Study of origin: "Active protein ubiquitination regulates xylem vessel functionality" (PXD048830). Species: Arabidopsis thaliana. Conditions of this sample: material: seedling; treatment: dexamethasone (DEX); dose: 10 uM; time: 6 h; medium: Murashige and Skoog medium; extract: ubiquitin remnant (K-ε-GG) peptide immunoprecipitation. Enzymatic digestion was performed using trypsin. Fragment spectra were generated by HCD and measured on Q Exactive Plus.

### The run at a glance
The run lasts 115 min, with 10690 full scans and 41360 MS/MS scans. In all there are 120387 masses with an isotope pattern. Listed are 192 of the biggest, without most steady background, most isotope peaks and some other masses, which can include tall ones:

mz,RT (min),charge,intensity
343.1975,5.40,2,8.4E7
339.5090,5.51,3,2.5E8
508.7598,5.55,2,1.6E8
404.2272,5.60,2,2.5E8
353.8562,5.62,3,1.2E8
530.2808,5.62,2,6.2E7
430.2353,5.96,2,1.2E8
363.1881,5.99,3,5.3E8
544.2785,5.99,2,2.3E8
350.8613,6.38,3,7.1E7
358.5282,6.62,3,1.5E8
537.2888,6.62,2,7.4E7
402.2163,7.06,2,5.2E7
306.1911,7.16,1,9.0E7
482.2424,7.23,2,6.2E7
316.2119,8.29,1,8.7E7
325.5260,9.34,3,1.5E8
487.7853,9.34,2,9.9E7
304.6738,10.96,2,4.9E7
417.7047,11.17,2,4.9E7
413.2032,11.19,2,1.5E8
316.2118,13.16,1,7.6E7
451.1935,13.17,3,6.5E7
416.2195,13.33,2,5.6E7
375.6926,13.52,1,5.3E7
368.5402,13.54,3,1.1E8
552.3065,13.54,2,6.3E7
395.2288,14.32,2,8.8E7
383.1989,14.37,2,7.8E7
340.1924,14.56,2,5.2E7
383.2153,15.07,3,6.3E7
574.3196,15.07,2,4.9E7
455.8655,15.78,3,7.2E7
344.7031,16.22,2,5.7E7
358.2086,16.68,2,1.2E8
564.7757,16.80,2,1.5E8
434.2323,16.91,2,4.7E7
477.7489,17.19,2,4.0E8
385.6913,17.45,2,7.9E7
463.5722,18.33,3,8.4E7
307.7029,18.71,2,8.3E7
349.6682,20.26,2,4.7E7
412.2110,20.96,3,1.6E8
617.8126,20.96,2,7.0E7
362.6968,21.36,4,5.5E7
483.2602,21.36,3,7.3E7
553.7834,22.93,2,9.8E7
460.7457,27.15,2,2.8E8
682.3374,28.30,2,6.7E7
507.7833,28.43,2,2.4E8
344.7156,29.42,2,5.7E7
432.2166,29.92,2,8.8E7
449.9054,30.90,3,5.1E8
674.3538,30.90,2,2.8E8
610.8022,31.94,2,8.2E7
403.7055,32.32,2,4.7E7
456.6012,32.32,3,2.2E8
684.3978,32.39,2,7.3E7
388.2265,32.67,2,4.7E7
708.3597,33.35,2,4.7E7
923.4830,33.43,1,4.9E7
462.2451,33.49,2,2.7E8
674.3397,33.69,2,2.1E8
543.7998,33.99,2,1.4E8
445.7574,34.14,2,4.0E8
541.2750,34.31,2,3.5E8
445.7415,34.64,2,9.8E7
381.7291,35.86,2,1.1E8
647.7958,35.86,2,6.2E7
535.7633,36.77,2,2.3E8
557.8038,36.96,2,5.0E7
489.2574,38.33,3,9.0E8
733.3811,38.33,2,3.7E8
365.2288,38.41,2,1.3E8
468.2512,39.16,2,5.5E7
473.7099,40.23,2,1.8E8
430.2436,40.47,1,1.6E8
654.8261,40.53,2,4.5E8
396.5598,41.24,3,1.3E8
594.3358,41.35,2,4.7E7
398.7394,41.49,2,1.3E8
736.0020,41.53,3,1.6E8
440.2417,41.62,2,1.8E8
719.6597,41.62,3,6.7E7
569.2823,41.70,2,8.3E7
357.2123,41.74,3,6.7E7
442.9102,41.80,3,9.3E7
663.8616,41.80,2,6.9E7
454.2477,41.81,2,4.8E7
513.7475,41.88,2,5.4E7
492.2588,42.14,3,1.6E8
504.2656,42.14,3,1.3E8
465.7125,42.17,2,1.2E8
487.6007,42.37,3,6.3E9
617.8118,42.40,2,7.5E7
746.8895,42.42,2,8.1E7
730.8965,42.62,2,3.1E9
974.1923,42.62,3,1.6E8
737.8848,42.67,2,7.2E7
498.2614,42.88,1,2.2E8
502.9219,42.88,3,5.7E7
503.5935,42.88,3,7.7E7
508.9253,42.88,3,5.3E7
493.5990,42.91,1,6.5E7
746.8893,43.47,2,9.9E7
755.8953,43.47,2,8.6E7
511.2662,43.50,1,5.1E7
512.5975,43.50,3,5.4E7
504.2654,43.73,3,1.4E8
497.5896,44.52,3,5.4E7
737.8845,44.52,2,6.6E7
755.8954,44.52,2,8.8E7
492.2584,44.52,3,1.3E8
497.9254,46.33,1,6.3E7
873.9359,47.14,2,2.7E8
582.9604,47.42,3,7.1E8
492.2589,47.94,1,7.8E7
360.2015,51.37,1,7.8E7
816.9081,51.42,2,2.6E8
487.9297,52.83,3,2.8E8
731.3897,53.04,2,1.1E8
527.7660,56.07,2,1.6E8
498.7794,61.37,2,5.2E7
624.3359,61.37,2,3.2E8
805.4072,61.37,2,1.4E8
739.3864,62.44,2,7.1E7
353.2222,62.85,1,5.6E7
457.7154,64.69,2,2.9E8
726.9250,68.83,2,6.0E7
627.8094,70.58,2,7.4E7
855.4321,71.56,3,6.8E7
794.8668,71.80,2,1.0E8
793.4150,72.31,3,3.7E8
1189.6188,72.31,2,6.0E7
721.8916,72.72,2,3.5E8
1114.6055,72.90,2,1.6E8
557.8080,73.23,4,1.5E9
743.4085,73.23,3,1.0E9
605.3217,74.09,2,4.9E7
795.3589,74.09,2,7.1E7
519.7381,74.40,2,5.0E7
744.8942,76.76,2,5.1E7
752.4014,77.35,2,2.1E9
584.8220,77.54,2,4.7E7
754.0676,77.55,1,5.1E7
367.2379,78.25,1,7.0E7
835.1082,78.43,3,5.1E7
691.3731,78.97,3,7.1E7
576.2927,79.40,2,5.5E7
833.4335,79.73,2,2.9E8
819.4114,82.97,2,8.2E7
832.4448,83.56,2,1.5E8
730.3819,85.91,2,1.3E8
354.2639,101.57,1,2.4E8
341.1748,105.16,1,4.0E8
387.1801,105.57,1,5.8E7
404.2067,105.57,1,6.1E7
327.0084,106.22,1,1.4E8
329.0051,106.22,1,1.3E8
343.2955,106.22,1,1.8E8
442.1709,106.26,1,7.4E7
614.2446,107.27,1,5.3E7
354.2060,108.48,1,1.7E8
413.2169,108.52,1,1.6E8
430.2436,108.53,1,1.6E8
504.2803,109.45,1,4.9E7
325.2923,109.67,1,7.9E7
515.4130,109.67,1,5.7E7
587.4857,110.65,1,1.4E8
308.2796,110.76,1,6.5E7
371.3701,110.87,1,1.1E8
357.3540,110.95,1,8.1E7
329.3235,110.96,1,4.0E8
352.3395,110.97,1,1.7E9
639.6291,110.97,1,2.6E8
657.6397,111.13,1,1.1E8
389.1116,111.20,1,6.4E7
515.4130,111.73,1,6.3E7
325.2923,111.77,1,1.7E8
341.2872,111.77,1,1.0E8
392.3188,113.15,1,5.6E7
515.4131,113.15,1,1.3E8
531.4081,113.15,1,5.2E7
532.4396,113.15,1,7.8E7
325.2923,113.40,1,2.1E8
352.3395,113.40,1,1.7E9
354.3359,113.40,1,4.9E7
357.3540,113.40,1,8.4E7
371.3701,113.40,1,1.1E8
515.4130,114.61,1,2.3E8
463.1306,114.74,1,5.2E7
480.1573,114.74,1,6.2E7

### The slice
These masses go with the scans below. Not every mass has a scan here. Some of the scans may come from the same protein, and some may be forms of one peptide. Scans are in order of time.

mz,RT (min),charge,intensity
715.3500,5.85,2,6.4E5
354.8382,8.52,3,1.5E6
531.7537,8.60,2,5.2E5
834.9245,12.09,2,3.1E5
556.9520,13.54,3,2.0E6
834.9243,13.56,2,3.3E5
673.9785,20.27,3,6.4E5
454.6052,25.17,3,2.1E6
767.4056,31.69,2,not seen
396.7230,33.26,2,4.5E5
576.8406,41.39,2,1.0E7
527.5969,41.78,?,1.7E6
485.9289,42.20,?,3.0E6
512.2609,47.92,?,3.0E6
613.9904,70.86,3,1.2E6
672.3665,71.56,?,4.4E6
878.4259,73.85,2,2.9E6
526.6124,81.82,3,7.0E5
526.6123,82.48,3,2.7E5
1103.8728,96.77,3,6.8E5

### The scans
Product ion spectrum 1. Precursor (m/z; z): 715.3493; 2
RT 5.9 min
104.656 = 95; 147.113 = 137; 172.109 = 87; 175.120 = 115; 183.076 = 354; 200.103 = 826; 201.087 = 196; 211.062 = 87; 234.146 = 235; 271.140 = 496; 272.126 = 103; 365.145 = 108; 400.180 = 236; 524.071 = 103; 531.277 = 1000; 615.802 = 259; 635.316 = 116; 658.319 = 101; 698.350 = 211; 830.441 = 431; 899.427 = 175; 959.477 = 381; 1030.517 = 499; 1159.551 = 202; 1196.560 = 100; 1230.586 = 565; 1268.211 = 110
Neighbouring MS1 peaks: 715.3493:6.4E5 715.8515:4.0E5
Peak identities: y(1) (147.113) | y(2) (234.146) | y(5) (531.277) | y(7) (830.441) | y(8) (959.477) | y(9) (1030.517) | y(10) (1159.551) | y(11) (1230.586) | y(11)^2+ (615.802) | b(2) (200.103) | b(3) (271.140) | b(4) (400.180) | b(8) (899.427) | b(11) (1196.560) | b(2)-17 (183.076) | a(2) (172.109) | int(AE) (201.087) | int(AEA) (272.126)
Interpretation: AQAEAEGK[+114.0429]PAESK (99%)

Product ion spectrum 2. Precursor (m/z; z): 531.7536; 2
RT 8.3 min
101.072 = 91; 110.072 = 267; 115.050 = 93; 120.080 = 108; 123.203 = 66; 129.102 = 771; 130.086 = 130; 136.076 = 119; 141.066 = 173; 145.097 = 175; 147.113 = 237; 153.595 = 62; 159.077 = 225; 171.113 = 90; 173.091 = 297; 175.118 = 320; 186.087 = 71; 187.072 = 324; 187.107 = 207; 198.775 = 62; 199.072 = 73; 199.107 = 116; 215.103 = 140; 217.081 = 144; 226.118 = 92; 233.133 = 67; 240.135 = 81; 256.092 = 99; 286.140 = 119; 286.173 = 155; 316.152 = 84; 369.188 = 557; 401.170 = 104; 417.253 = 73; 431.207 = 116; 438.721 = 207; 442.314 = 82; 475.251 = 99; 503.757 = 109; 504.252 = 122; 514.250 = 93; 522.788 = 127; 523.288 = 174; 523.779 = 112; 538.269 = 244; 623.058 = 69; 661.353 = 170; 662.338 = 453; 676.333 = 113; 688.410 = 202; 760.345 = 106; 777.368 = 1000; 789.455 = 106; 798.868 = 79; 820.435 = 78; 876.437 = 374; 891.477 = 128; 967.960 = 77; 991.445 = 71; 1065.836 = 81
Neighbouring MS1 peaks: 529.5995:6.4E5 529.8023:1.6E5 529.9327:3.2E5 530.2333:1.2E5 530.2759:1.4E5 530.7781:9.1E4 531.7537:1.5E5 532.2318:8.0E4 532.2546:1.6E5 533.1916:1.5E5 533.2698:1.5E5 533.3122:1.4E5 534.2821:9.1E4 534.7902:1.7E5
Peak identities: y(1) (175.118) | y(2) (417.253) | y(4) (662.338) | y(5) (777.368) | y(6) (876.437) | y(6)^2+ (438.721) | y(7) (991.445) | b(2) (187.072) | b(3) (286.140) | b(4) (401.170) | y(5)-17 (760.345) | a(2) (159.077)
Interpretation: ADVDMNK[+114.0429]R (99%)

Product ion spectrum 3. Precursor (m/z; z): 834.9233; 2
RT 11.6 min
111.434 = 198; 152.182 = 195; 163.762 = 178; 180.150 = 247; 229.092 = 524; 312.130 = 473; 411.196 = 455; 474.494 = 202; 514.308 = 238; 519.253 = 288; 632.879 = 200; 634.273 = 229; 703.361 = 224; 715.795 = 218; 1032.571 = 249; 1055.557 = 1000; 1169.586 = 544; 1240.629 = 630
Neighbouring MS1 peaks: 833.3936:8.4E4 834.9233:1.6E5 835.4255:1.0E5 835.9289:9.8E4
Peak identities: y(3) (514.308) | y(8) (1055.557) | y(9) (1169.586) | y(10) (1240.629) | b(2) (229.092) | b(3)-18 (312.130) | b(4)-18 (411.196)
Interpretation: NNTVANPTSQQPK[+114.0429]R (90%)

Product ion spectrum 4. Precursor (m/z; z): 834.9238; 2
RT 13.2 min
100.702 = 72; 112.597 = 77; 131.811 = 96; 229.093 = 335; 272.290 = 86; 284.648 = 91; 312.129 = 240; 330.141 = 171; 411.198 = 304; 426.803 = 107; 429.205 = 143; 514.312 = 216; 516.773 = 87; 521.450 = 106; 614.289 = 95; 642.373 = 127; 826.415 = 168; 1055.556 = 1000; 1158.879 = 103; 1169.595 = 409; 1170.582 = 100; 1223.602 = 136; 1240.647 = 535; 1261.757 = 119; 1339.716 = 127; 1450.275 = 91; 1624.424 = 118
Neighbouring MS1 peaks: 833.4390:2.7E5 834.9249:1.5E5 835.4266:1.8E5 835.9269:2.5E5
The same precursor as scan 3, but 2 min later. Recurring here: scan 3's b(2), y(3), y(8), y(9) and y(10).
Peak identities: y(3) (514.312) | y(4) (642.373) | y(8) (1055.556) | y(9) (1169.595) | y(10) (1240.647) | y(11) (1339.716) | b(2) (229.093) | b(3) (330.141) | b(4) (429.205) | b(6) (614.289) | y(10)-17 (1223.602) | b(3)-18 (312.129) | b(4)-18 (411.198) | precursor-17^2+ (826.415)
Interpretation: NNTVANPTSQQPK[+114.0429]R (99%)

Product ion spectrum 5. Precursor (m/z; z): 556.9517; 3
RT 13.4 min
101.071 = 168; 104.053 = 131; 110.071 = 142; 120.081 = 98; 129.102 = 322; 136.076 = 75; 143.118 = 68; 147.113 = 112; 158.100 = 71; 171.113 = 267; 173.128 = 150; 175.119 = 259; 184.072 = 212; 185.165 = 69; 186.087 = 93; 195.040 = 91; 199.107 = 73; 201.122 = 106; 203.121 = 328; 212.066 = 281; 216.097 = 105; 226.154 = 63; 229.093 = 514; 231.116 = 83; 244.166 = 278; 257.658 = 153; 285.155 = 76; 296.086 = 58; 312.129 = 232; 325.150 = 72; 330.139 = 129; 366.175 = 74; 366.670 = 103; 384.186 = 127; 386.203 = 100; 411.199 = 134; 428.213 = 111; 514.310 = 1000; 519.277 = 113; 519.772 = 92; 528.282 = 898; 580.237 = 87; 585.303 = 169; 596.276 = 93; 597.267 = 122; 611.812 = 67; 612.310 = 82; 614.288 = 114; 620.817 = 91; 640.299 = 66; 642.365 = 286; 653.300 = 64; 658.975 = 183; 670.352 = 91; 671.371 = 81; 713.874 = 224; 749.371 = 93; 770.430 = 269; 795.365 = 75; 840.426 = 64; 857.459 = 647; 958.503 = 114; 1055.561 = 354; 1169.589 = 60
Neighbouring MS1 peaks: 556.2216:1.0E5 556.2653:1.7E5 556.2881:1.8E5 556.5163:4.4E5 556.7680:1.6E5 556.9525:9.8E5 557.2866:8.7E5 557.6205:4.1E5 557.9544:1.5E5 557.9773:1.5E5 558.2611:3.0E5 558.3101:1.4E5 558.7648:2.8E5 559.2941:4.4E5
Same neutral mass as scan 4, at another charge and at about the same time. Shared peaks include that scan's b(2), b(3), b(6), y(3), y(4), y(8) and y(9).
Peak identities: y(1) (175.119) | y(3) (514.310) | y(3)^2+ (257.658) | y(4) (642.365) | y(5) (770.430) | y(6) (857.459) | y(7) (958.503) | y(8) (1055.561) | y(8)^2+ (528.282) | y(9) (1169.589) | y(9)^2+ (585.303) | y(10)^2+ (620.817) | y(11)^2+ (670.352) | b(2) (229.093) | b(3) (330.139) | b(6) (614.288) | y(6)-17 (840.426) | y(8)-18^2+ (519.277) | y(8)-17^2+ (519.772) | y(10)-18^2+ (611.812) | y(10)-17^2+ (612.310) | b(2)-17 (212.066) | b(3)-18 (312.129) | b(4)-18 (411.199) | b(6)-18 (596.276) | b(6)-17 (597.267) | b(8)-17 (795.365) | int(VA-28) (143.118) | int(VA) (171.113) | int(TV-28) (173.128) | int(AN) (186.087) | int(PT) (199.107) | int(TV) (201.122) | int(NT) (216.097) | int(VAN) (285.155) | int(ANPT) (384.186) | int(NTVA) (386.203) | Imm-Q (101.071)
Interpretation: NNTVANPTSQQPK[+114.0429]R (99%)

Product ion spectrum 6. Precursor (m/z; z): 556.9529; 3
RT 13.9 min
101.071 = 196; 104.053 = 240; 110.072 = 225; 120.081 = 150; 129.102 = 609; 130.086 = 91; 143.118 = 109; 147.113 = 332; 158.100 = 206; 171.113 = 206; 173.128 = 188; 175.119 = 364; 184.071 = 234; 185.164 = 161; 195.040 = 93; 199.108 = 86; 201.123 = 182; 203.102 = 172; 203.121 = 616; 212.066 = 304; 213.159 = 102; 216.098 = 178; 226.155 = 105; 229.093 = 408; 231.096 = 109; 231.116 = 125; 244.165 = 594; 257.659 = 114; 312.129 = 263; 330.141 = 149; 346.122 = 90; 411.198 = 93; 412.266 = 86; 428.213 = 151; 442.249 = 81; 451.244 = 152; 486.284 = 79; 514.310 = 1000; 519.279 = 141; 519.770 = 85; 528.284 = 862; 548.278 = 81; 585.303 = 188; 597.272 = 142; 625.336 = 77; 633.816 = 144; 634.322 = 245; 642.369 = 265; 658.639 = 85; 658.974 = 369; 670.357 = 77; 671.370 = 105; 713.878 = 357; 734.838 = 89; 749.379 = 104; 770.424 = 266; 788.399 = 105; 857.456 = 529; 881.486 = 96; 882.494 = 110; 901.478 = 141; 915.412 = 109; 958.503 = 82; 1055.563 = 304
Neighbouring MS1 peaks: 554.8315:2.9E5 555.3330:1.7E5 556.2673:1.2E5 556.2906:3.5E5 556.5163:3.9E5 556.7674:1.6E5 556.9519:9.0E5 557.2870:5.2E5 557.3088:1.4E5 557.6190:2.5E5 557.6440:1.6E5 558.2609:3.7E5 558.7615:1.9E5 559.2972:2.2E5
The same precursor as scan 5. Shared peaks include that scan's y(4), y(5), y(6), y(7), y(8), y(8)^2+, y(9)^2+ and y(11)^2+.
Peak identities: y(1) (175.119) | y(3) (514.310) | y(3)^2+ (257.659) | y(4) (642.369) | y(5) (770.424) | y(6) (857.456) | y(7) (958.503) | y(8) (1055.563) | y(8)^2+ (528.284) | y(9)^2+ (585.303) | y(11)^2+ (670.357) | b(2) (229.093) | b(3) (330.141) | y(4)-17 (625.336) | y(8)-18^2+ (519.279) | y(8)-17^2+ (519.770) | b(2)-17 (212.066) | b(3)-18 (312.129) | b(4)-18 (411.198) | int(VA-28) (143.118) | int(VA) (171.113) | int(TV-28) (173.128) | int(PT) (199.108) | int(TV) (201.123) | int(NT) (216.098) | Imm-Q (101.071)
Interpretation: NNTVANPTSQQPK[+114.0429]R (99%)

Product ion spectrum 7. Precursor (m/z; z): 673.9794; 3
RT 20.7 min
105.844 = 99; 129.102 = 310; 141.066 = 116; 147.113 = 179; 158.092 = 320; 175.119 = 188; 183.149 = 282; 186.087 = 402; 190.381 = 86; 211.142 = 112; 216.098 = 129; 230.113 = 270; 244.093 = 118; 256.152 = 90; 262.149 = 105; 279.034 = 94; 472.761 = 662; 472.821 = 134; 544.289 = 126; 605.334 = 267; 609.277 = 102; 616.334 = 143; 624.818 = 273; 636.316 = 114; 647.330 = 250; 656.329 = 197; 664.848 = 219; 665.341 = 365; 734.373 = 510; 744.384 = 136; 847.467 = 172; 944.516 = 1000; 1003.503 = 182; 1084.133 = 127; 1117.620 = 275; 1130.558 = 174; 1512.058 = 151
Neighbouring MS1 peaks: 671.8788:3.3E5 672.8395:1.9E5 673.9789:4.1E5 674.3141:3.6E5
Peak identities: y(1) (175.119) | y(2) (262.149) | y(4) (605.334) | y(5) (734.373) | y(6) (847.467) | y(7) (944.516) | y(7)^2+ (472.761) | y(9) (1130.558) | b(2) (186.087) | a(2) (158.092) | int(NE-28) (216.098) | int(NE) (244.093)
Interpretation: NANEDSASTGEPIETK[+114.0429]SR (90%)

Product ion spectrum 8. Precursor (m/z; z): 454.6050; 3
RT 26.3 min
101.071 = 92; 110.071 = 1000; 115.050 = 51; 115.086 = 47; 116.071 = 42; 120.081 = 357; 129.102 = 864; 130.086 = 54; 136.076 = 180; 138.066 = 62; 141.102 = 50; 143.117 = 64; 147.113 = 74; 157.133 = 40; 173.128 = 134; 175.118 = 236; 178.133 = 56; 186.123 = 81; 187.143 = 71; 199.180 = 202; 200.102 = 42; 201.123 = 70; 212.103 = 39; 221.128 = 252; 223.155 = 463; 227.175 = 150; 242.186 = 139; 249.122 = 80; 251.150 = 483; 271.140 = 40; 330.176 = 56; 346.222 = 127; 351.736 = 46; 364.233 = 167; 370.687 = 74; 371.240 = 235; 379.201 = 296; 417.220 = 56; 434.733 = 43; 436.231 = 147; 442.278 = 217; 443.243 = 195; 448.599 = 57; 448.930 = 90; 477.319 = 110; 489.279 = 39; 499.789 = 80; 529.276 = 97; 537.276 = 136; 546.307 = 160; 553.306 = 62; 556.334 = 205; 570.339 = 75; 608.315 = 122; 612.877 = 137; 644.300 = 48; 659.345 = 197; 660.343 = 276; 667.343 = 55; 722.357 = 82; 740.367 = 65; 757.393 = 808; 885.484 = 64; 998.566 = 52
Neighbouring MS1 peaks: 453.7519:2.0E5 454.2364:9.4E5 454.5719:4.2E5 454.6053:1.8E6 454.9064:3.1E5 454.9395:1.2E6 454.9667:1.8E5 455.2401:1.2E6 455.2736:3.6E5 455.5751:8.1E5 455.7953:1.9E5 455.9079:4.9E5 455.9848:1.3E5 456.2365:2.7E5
Peak identities: y(1) (175.118) | y(4) (489.279) | y(5) (546.307) | y(6) (660.343) | y(7) (757.393) | y(7)^2+ (379.201) | y(8) (885.484) | y(8)^2+ (443.243) | y(9) (998.566) | y(9)^2+ (499.789) | y(10)^2+ (556.334) | y(11)^2+ (612.877) | b(2) (251.150) | b(3) (364.233) | b(4) (477.319) | b(6)^2+ (351.736) | y(5)-17 (529.276) | y(7)-17 (740.367) | y(7)-17^2+ (370.687) | y(8)-17^2+ (434.733) | b(3)-18 (346.222) | a(2) (223.155) | precursor-18^3+ (448.599) | precursor-17^3+ (448.930) | int(LI-28) (199.180) | int(PN) (212.103) | int(LI) (227.175) | int(LK) (242.186) | Imm-H (110.071)
Interpretation: HLILKPNGSNLR (99%)

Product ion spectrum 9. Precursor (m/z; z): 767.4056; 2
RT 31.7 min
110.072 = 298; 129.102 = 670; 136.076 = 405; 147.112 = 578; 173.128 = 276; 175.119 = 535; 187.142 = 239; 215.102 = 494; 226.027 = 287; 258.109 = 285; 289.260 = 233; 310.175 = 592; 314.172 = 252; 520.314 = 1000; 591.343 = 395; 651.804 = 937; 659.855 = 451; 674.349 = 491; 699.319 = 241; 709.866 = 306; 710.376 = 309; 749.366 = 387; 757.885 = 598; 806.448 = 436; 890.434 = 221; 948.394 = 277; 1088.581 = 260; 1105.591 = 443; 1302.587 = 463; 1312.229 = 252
Peak identities: y(1) (147.112) | y(2) (310.175) | y(4) (520.314) | y(5) (591.343) | y(7) (806.448) | y(9) (1105.591) | y(11)^2+ (659.855) | b(2) (215.102) | b(3) (314.172) | y(1)-18 (129.102) | y(9)-17 (1088.581) | Imm-Y (136.076)
Interpretation: VDVNGK[+114.0429]NTAPLYK isolated at M+1 (90%); VDVN[+0.9840]GK[+114.0429]NTAPLYK (10%)

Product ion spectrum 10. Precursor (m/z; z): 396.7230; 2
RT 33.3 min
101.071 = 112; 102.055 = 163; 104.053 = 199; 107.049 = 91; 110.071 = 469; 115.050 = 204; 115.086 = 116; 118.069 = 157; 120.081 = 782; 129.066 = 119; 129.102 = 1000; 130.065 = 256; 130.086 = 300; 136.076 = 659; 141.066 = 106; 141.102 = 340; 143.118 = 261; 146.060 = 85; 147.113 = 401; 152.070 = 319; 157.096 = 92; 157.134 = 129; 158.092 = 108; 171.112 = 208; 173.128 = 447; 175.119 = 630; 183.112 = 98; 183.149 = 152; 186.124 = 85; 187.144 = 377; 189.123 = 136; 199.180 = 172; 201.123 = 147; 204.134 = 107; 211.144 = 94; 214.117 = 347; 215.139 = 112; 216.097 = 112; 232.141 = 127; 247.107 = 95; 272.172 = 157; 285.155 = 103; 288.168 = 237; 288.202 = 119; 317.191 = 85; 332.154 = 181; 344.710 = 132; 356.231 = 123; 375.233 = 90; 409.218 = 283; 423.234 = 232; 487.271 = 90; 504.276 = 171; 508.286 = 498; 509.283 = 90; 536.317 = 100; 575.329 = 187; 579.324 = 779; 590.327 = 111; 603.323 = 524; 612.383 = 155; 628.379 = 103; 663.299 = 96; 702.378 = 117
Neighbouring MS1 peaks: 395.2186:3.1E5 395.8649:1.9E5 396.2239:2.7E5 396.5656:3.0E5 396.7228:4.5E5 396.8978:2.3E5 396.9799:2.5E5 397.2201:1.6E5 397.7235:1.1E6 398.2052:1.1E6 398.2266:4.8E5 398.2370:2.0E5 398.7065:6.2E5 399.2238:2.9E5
Peak identities: y(1) (175.119) | y(3) (409.218) | y(4) (508.286) | y(5) (579.324) | b(2) (115.050) | b(3) (214.117) | b(4) (285.155) | y(1)-17 (158.092) | a(3) (186.124) | Imm-F (120.081)
Interpretation: GGVAVSFR (98%)

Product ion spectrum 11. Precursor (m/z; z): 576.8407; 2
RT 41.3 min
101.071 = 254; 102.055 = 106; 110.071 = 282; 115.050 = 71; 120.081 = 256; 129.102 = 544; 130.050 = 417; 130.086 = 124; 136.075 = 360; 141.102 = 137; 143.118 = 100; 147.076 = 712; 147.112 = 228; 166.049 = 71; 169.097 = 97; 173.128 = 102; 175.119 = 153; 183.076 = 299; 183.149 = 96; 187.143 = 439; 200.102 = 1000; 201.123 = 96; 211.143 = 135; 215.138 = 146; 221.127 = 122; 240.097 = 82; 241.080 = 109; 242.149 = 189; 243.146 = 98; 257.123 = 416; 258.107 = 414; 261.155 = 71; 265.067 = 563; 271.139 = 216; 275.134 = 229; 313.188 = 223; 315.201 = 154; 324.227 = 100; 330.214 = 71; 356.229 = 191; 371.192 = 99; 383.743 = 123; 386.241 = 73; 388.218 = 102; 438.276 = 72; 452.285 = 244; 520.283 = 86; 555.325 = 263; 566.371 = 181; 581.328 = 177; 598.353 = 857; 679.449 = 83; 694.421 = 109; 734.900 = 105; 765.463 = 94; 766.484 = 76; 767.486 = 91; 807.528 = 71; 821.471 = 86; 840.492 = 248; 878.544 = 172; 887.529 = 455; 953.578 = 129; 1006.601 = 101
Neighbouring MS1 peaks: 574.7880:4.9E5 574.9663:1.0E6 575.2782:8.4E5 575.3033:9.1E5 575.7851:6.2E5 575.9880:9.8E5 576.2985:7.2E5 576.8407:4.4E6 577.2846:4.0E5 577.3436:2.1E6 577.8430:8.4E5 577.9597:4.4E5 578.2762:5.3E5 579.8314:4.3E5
Peak identities: y(1) (147.076) | y(2) (275.134) | y(3) (388.218) | y(5) (598.353) | y(6) (840.492) | y(7) (953.578) | b(2) (200.102) | b(3) (313.188) | b(4) (555.325) | b(6) (765.463) | b(7) (878.544) | b(8) (1006.601) | y(1)-17 (130.050) | y(2)-18 (257.123) | y(2)-17 (258.107) | y(3)-17 (371.192) | y(5)-17 (581.328) | b(2)-17 (183.076) | int(PL-28) (183.149) | int(PL) (211.143) | int(QL) (242.149) | int(PLL) (324.227) | int(LK[+114.0429]) (356.229) | int(PLLQ) (452.285) | Imm-Q (101.071)
Interpretation: AQLK[+114.0429]PLLQQ (99%)

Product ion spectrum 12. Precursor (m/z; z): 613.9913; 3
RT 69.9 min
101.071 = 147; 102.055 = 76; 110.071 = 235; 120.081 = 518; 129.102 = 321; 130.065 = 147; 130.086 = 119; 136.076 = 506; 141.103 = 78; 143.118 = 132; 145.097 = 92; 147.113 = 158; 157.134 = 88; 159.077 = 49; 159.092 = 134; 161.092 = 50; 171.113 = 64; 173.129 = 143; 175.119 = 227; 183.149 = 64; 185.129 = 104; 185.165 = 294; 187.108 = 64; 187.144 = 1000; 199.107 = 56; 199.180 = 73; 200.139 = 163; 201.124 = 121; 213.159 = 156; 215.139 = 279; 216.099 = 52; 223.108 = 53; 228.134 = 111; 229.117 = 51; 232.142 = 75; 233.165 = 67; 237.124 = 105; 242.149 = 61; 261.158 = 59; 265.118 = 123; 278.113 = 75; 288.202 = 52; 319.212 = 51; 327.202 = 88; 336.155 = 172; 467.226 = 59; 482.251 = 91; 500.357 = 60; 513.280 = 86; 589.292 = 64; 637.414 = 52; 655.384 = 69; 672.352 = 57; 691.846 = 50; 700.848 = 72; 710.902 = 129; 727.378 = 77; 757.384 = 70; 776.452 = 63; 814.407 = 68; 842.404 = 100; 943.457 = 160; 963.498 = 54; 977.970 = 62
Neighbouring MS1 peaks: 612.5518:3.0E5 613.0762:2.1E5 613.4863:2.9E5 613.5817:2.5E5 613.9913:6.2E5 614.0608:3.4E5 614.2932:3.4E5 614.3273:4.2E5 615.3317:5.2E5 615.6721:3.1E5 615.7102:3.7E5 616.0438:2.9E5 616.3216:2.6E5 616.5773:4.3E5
Peak identities: y(1) (175.119) | y(3) (467.226) | y(5) (727.378) | y(6) (842.404) | y(7) (943.457) | y(11)^2+ (700.848) | y(12)^2+ (757.384) | y(13)^2+ (814.407) | b(2) (213.159) | b(3) (327.202) | b(7) (655.384) | y(11)-18^2+ (691.846) | a(2) (185.165) | int(GSA) (216.099) | Imm-E (102.055) | Imm-F (120.081) | Imm-Y (136.076)
Interpretation: IVNLGSAK[+114.0429]TDLFYER (99%)

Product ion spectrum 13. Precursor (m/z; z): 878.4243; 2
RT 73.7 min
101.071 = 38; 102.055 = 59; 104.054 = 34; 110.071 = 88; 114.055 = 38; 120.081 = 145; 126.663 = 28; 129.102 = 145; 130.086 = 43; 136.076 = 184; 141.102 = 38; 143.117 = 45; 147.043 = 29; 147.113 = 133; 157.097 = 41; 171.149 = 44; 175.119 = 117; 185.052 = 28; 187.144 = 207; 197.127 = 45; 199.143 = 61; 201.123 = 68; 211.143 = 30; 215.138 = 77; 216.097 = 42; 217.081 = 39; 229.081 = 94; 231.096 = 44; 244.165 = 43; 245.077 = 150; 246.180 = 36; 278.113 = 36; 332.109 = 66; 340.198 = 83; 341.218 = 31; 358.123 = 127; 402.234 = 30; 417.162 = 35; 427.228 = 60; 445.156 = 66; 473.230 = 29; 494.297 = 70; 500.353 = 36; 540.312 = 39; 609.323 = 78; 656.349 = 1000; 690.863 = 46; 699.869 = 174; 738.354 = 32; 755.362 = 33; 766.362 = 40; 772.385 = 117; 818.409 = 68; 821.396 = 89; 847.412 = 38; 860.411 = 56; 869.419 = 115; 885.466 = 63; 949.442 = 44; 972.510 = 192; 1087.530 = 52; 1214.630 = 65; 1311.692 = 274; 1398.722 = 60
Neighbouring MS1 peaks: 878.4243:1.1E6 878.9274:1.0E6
Peak identities: y(1) (147.113) | y(2) (246.180) | y(4) (494.297) | y(5) (609.323) | y(6) (772.385) | y(7) (885.466) | y(8) (972.510) | y(9) (1214.630) | y(10) (1311.692) | y(10)^2+ (656.349) | y(11) (1398.722) | y(11)^2+ (699.869) | b(1) (114.055) | b(2) (229.081) | b(3) (358.123) | b(4) (445.156) | y(1)-18 (129.102) | y(1)-17 (130.086) | y(6)-17 (755.362) | y(11)-18^2+ (690.863) | a(4) (417.162) | precursor-18^2+ (869.419) | int(SI) (201.123) | int(ES) (217.081) | int(DE) (245.077) | int(DES) (332.109) | int(PK[+114.0429]) (340.198) | int(SPK[+114.0429]) (427.228) | int(PK[+114.0429]SI) (540.312) | Imm-E (102.055) | Imm-F (120.081) | Imm-Y (136.076)
Interpretation: [+42.0106]-ADESPK[+114.0429]SIYDFTVK (99%)

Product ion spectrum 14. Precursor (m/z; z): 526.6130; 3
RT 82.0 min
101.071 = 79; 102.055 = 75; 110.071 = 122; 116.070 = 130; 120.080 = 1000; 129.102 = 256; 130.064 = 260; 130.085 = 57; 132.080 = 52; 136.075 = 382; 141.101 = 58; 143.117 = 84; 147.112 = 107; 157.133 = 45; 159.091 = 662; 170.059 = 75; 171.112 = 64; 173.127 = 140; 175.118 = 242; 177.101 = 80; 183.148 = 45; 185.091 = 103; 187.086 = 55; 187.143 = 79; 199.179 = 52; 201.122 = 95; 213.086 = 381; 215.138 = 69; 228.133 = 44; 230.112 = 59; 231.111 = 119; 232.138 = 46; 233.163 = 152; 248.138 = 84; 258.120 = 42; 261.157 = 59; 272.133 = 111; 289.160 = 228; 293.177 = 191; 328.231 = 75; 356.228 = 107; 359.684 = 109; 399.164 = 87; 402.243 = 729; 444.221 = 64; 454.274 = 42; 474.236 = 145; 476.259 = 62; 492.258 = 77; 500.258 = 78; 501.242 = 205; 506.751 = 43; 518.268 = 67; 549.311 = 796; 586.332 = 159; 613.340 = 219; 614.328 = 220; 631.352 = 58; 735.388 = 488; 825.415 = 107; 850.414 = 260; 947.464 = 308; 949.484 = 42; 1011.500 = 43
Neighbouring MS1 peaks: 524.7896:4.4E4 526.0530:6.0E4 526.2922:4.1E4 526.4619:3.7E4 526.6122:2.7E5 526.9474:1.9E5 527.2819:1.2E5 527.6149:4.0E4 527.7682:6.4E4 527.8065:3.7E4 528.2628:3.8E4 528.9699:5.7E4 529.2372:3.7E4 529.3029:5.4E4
Peak identities: y(1) (175.118) | y(2) (289.160) | y(3) (402.243) | y(4) (549.311) | y(5) (735.388) | y(6) (850.414) | y(7) (947.464) | y(7)^2+ (474.236) | b(3) (518.268) | b(4) (631.352) | y(2)-17 (272.133) | y(5)-17^2+ (359.684) | b(2)-18 (258.120) | b(3)-18 (500.258) | b(3)-17 (501.242) | b(4)-18 (613.340) | b(4)-17 (614.328) | b(6)-18 (825.415) | b(7)-18 (1011.500) | a(1) (101.071) | a(2) (248.138) | int(PD-28) (185.091) | int(PD) (213.086) | int(LN) (228.133) | int(FL-28) (233.163) | int(FL) (261.157) | int(K[+114.0429]I-28) (328.231) | int(K[+114.0429]I) (356.228) | int(PDW) (399.164) | Imm-F (120.080) | Imm-W (159.091)
Interpretation: QFK[+114.0429]IPDWFLNR (99%)

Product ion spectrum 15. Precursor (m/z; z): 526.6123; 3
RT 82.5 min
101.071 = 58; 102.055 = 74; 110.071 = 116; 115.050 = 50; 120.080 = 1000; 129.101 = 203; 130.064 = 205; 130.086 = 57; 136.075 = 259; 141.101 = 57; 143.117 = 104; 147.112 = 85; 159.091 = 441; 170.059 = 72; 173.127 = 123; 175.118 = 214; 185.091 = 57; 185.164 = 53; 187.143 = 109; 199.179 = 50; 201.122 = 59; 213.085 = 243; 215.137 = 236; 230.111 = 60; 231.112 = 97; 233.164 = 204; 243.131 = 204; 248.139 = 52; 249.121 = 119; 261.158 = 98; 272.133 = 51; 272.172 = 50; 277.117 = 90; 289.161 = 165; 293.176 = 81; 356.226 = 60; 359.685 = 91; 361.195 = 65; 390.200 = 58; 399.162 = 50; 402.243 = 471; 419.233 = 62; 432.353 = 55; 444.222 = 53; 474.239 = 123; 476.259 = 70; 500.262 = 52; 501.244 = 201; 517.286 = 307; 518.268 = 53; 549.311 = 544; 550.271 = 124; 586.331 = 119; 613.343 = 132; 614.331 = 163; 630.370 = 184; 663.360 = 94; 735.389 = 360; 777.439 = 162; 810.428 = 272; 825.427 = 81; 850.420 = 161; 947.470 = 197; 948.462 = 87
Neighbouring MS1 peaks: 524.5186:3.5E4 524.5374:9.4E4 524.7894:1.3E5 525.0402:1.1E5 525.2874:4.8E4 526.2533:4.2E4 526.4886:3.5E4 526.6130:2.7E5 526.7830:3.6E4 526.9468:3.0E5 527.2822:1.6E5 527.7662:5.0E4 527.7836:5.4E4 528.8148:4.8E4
Same precursor as scan 14. The peaks in common include that scan's y(1), y(2), y(3), y(4), y(5), y(6), y(7) and y(7)^2+.
Peak identities: y(1) (175.118) | y(2) (289.161) | y(3) (402.243) | y(4) (549.311) | y(5) (735.389) | y(6) (850.420) | y(7) (947.470) | y(7)^2+ (474.239) | b(3) (518.268) | y(2)-17 (272.133) | y(5)-17^2+ (359.685) | b(3)-18 (500.262) | b(3)-17 (501.244) | b(4)-18 (613.343) | b(4)-17 (614.331) | b(6)-18 (825.427) | a(1) (101.071) | a(2) (248.139) | int(PD-28) (185.091) | int(PD) (213.085) | int(FL-28) (233.164) | int(FL) (261.158) | int(K[+114.0429]I) (356.226) | int(PDW) (399.162) | Imm-F (120.080) | Imm-W (159.091)
Interpretation: QFK[+114.0429]IPDWFLNR (99%)

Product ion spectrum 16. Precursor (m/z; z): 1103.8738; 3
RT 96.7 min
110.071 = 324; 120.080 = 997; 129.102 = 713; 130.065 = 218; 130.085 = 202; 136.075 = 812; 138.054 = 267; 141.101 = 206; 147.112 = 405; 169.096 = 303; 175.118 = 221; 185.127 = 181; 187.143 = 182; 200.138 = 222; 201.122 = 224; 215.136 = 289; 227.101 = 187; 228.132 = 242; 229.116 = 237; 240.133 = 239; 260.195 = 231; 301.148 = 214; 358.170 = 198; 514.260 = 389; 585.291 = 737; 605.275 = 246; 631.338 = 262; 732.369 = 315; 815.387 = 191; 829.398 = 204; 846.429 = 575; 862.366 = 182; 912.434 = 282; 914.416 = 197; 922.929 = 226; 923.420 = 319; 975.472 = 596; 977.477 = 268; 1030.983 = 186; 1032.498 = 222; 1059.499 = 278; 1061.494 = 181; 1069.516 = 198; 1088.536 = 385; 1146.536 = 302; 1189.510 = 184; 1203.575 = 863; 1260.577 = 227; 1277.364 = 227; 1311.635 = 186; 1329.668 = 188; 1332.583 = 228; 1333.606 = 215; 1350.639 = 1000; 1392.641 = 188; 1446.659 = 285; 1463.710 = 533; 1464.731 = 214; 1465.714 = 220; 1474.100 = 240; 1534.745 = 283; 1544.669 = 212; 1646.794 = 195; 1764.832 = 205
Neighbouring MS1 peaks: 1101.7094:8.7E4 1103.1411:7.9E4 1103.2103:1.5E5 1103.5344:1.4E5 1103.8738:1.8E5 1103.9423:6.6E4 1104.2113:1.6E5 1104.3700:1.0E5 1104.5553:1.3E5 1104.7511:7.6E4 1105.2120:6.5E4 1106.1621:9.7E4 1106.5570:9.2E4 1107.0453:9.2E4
Peak identities: y(1) (147.112) | y(2) (260.195) | y(5) (631.338) | y(7) (846.429) | y(8) (975.472) | y(9) (1088.536) | y(10) (1203.575) | y(11) (1350.639) | y(12) (1463.710) | y(12)^2+ (732.369) | y(13) (1534.745) | b(2) (358.170) | b(4) (514.260) | b(5) (585.291) | b(8) (912.434) | b(9) (1059.499) | b(16)^2+ (922.929) | y(1)-18 (129.102) | y(1)-17 (130.085) | y(7)-17 (829.398) | y(11)-17 (1333.606) | b(16)-17^2+ (914.416) | int(AP-28) (141.101) | int(AP) (169.096) | int(AL) (185.127) | int(QV-28) (200.138) | int(VT) (201.122) | int(QV) (228.132) | int(DL) (229.116) | int(TQA) (301.148) | Imm-F (120.080)
Interpretation: DK[+114.0429]GVAPTEFEEQVTQALFDLENTNQELK isolated at M+2 (98%)

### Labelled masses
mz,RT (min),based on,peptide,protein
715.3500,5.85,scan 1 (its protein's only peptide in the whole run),AQAEAEGK[+114.0429]PAESK,RPL7AB (rests on one peptide)
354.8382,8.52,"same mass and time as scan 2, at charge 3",ADVDMNK[+114.0429]R,RPS18A
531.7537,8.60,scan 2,ADVDMNK[+114.0429]R,RPS18A
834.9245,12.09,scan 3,NNTVANPTSQQPK[+114.0429]R,DDI1
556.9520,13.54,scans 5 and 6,NNTVANPTSQQPK[+114.0429]R,DDI1
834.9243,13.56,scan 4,NNTVANPTSQQPK[+114.0429]R,DDI1
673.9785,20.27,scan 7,NANEDSASTGEPIETK[+114.0429]SR,BIG5
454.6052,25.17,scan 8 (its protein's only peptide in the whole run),HLILKPNGSNLR,VSP2 (rests on one peptide)
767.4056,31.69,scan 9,VDVNGK[+114.0429]NTAPLYK isolated at M+1,GPX2
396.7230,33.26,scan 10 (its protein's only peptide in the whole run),GGVAVSFR,RAF1.2 (rests on one peptide)
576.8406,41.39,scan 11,AQLK[+114.0429]PLLQQ,BIG5
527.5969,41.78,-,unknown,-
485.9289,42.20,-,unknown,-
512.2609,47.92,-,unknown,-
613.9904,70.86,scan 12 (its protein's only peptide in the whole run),IVNLGSAK[+114.0429]TDLFYER,At1g07170 (rests on one peptide)
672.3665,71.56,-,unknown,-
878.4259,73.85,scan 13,[+42.0106]-ADESPK[+114.0429]SIYDFTVK,GPX2
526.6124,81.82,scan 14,QFK[+114.0429]IPDWFLNR,RPS18A
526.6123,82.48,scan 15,QFK[+114.0429]IPDWFLNR,RPS18A
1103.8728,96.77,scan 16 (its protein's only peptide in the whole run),DK[+114.0429]GVAPTEFEEQVTQALFDLENTNQELK isolated at M+2,RPS7B (rests on one peptide)

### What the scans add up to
- Scans 2, 14 and 15: 2 peptides of Small ribosomal subunit protein uS13z/uS13y/uS13x (RPS18A, P34788). These scans cover residues 48-55 and 76-86 of its 152 residues.
- Scans 7 and 11: 2 peptides of Brefeldin A-inhibited guanine nucleotide-exchange protein 5 (BIG5, F4IXW2). These scans cover residues 549-566 and 1731-1739 of its 1739 residues.
- Scans 9 and 13: 2 peptides of Probable glutathione peroxidase 2 (GPX2, O04922). These scans cover residues 2-15 and 102-114 of its 169 residues.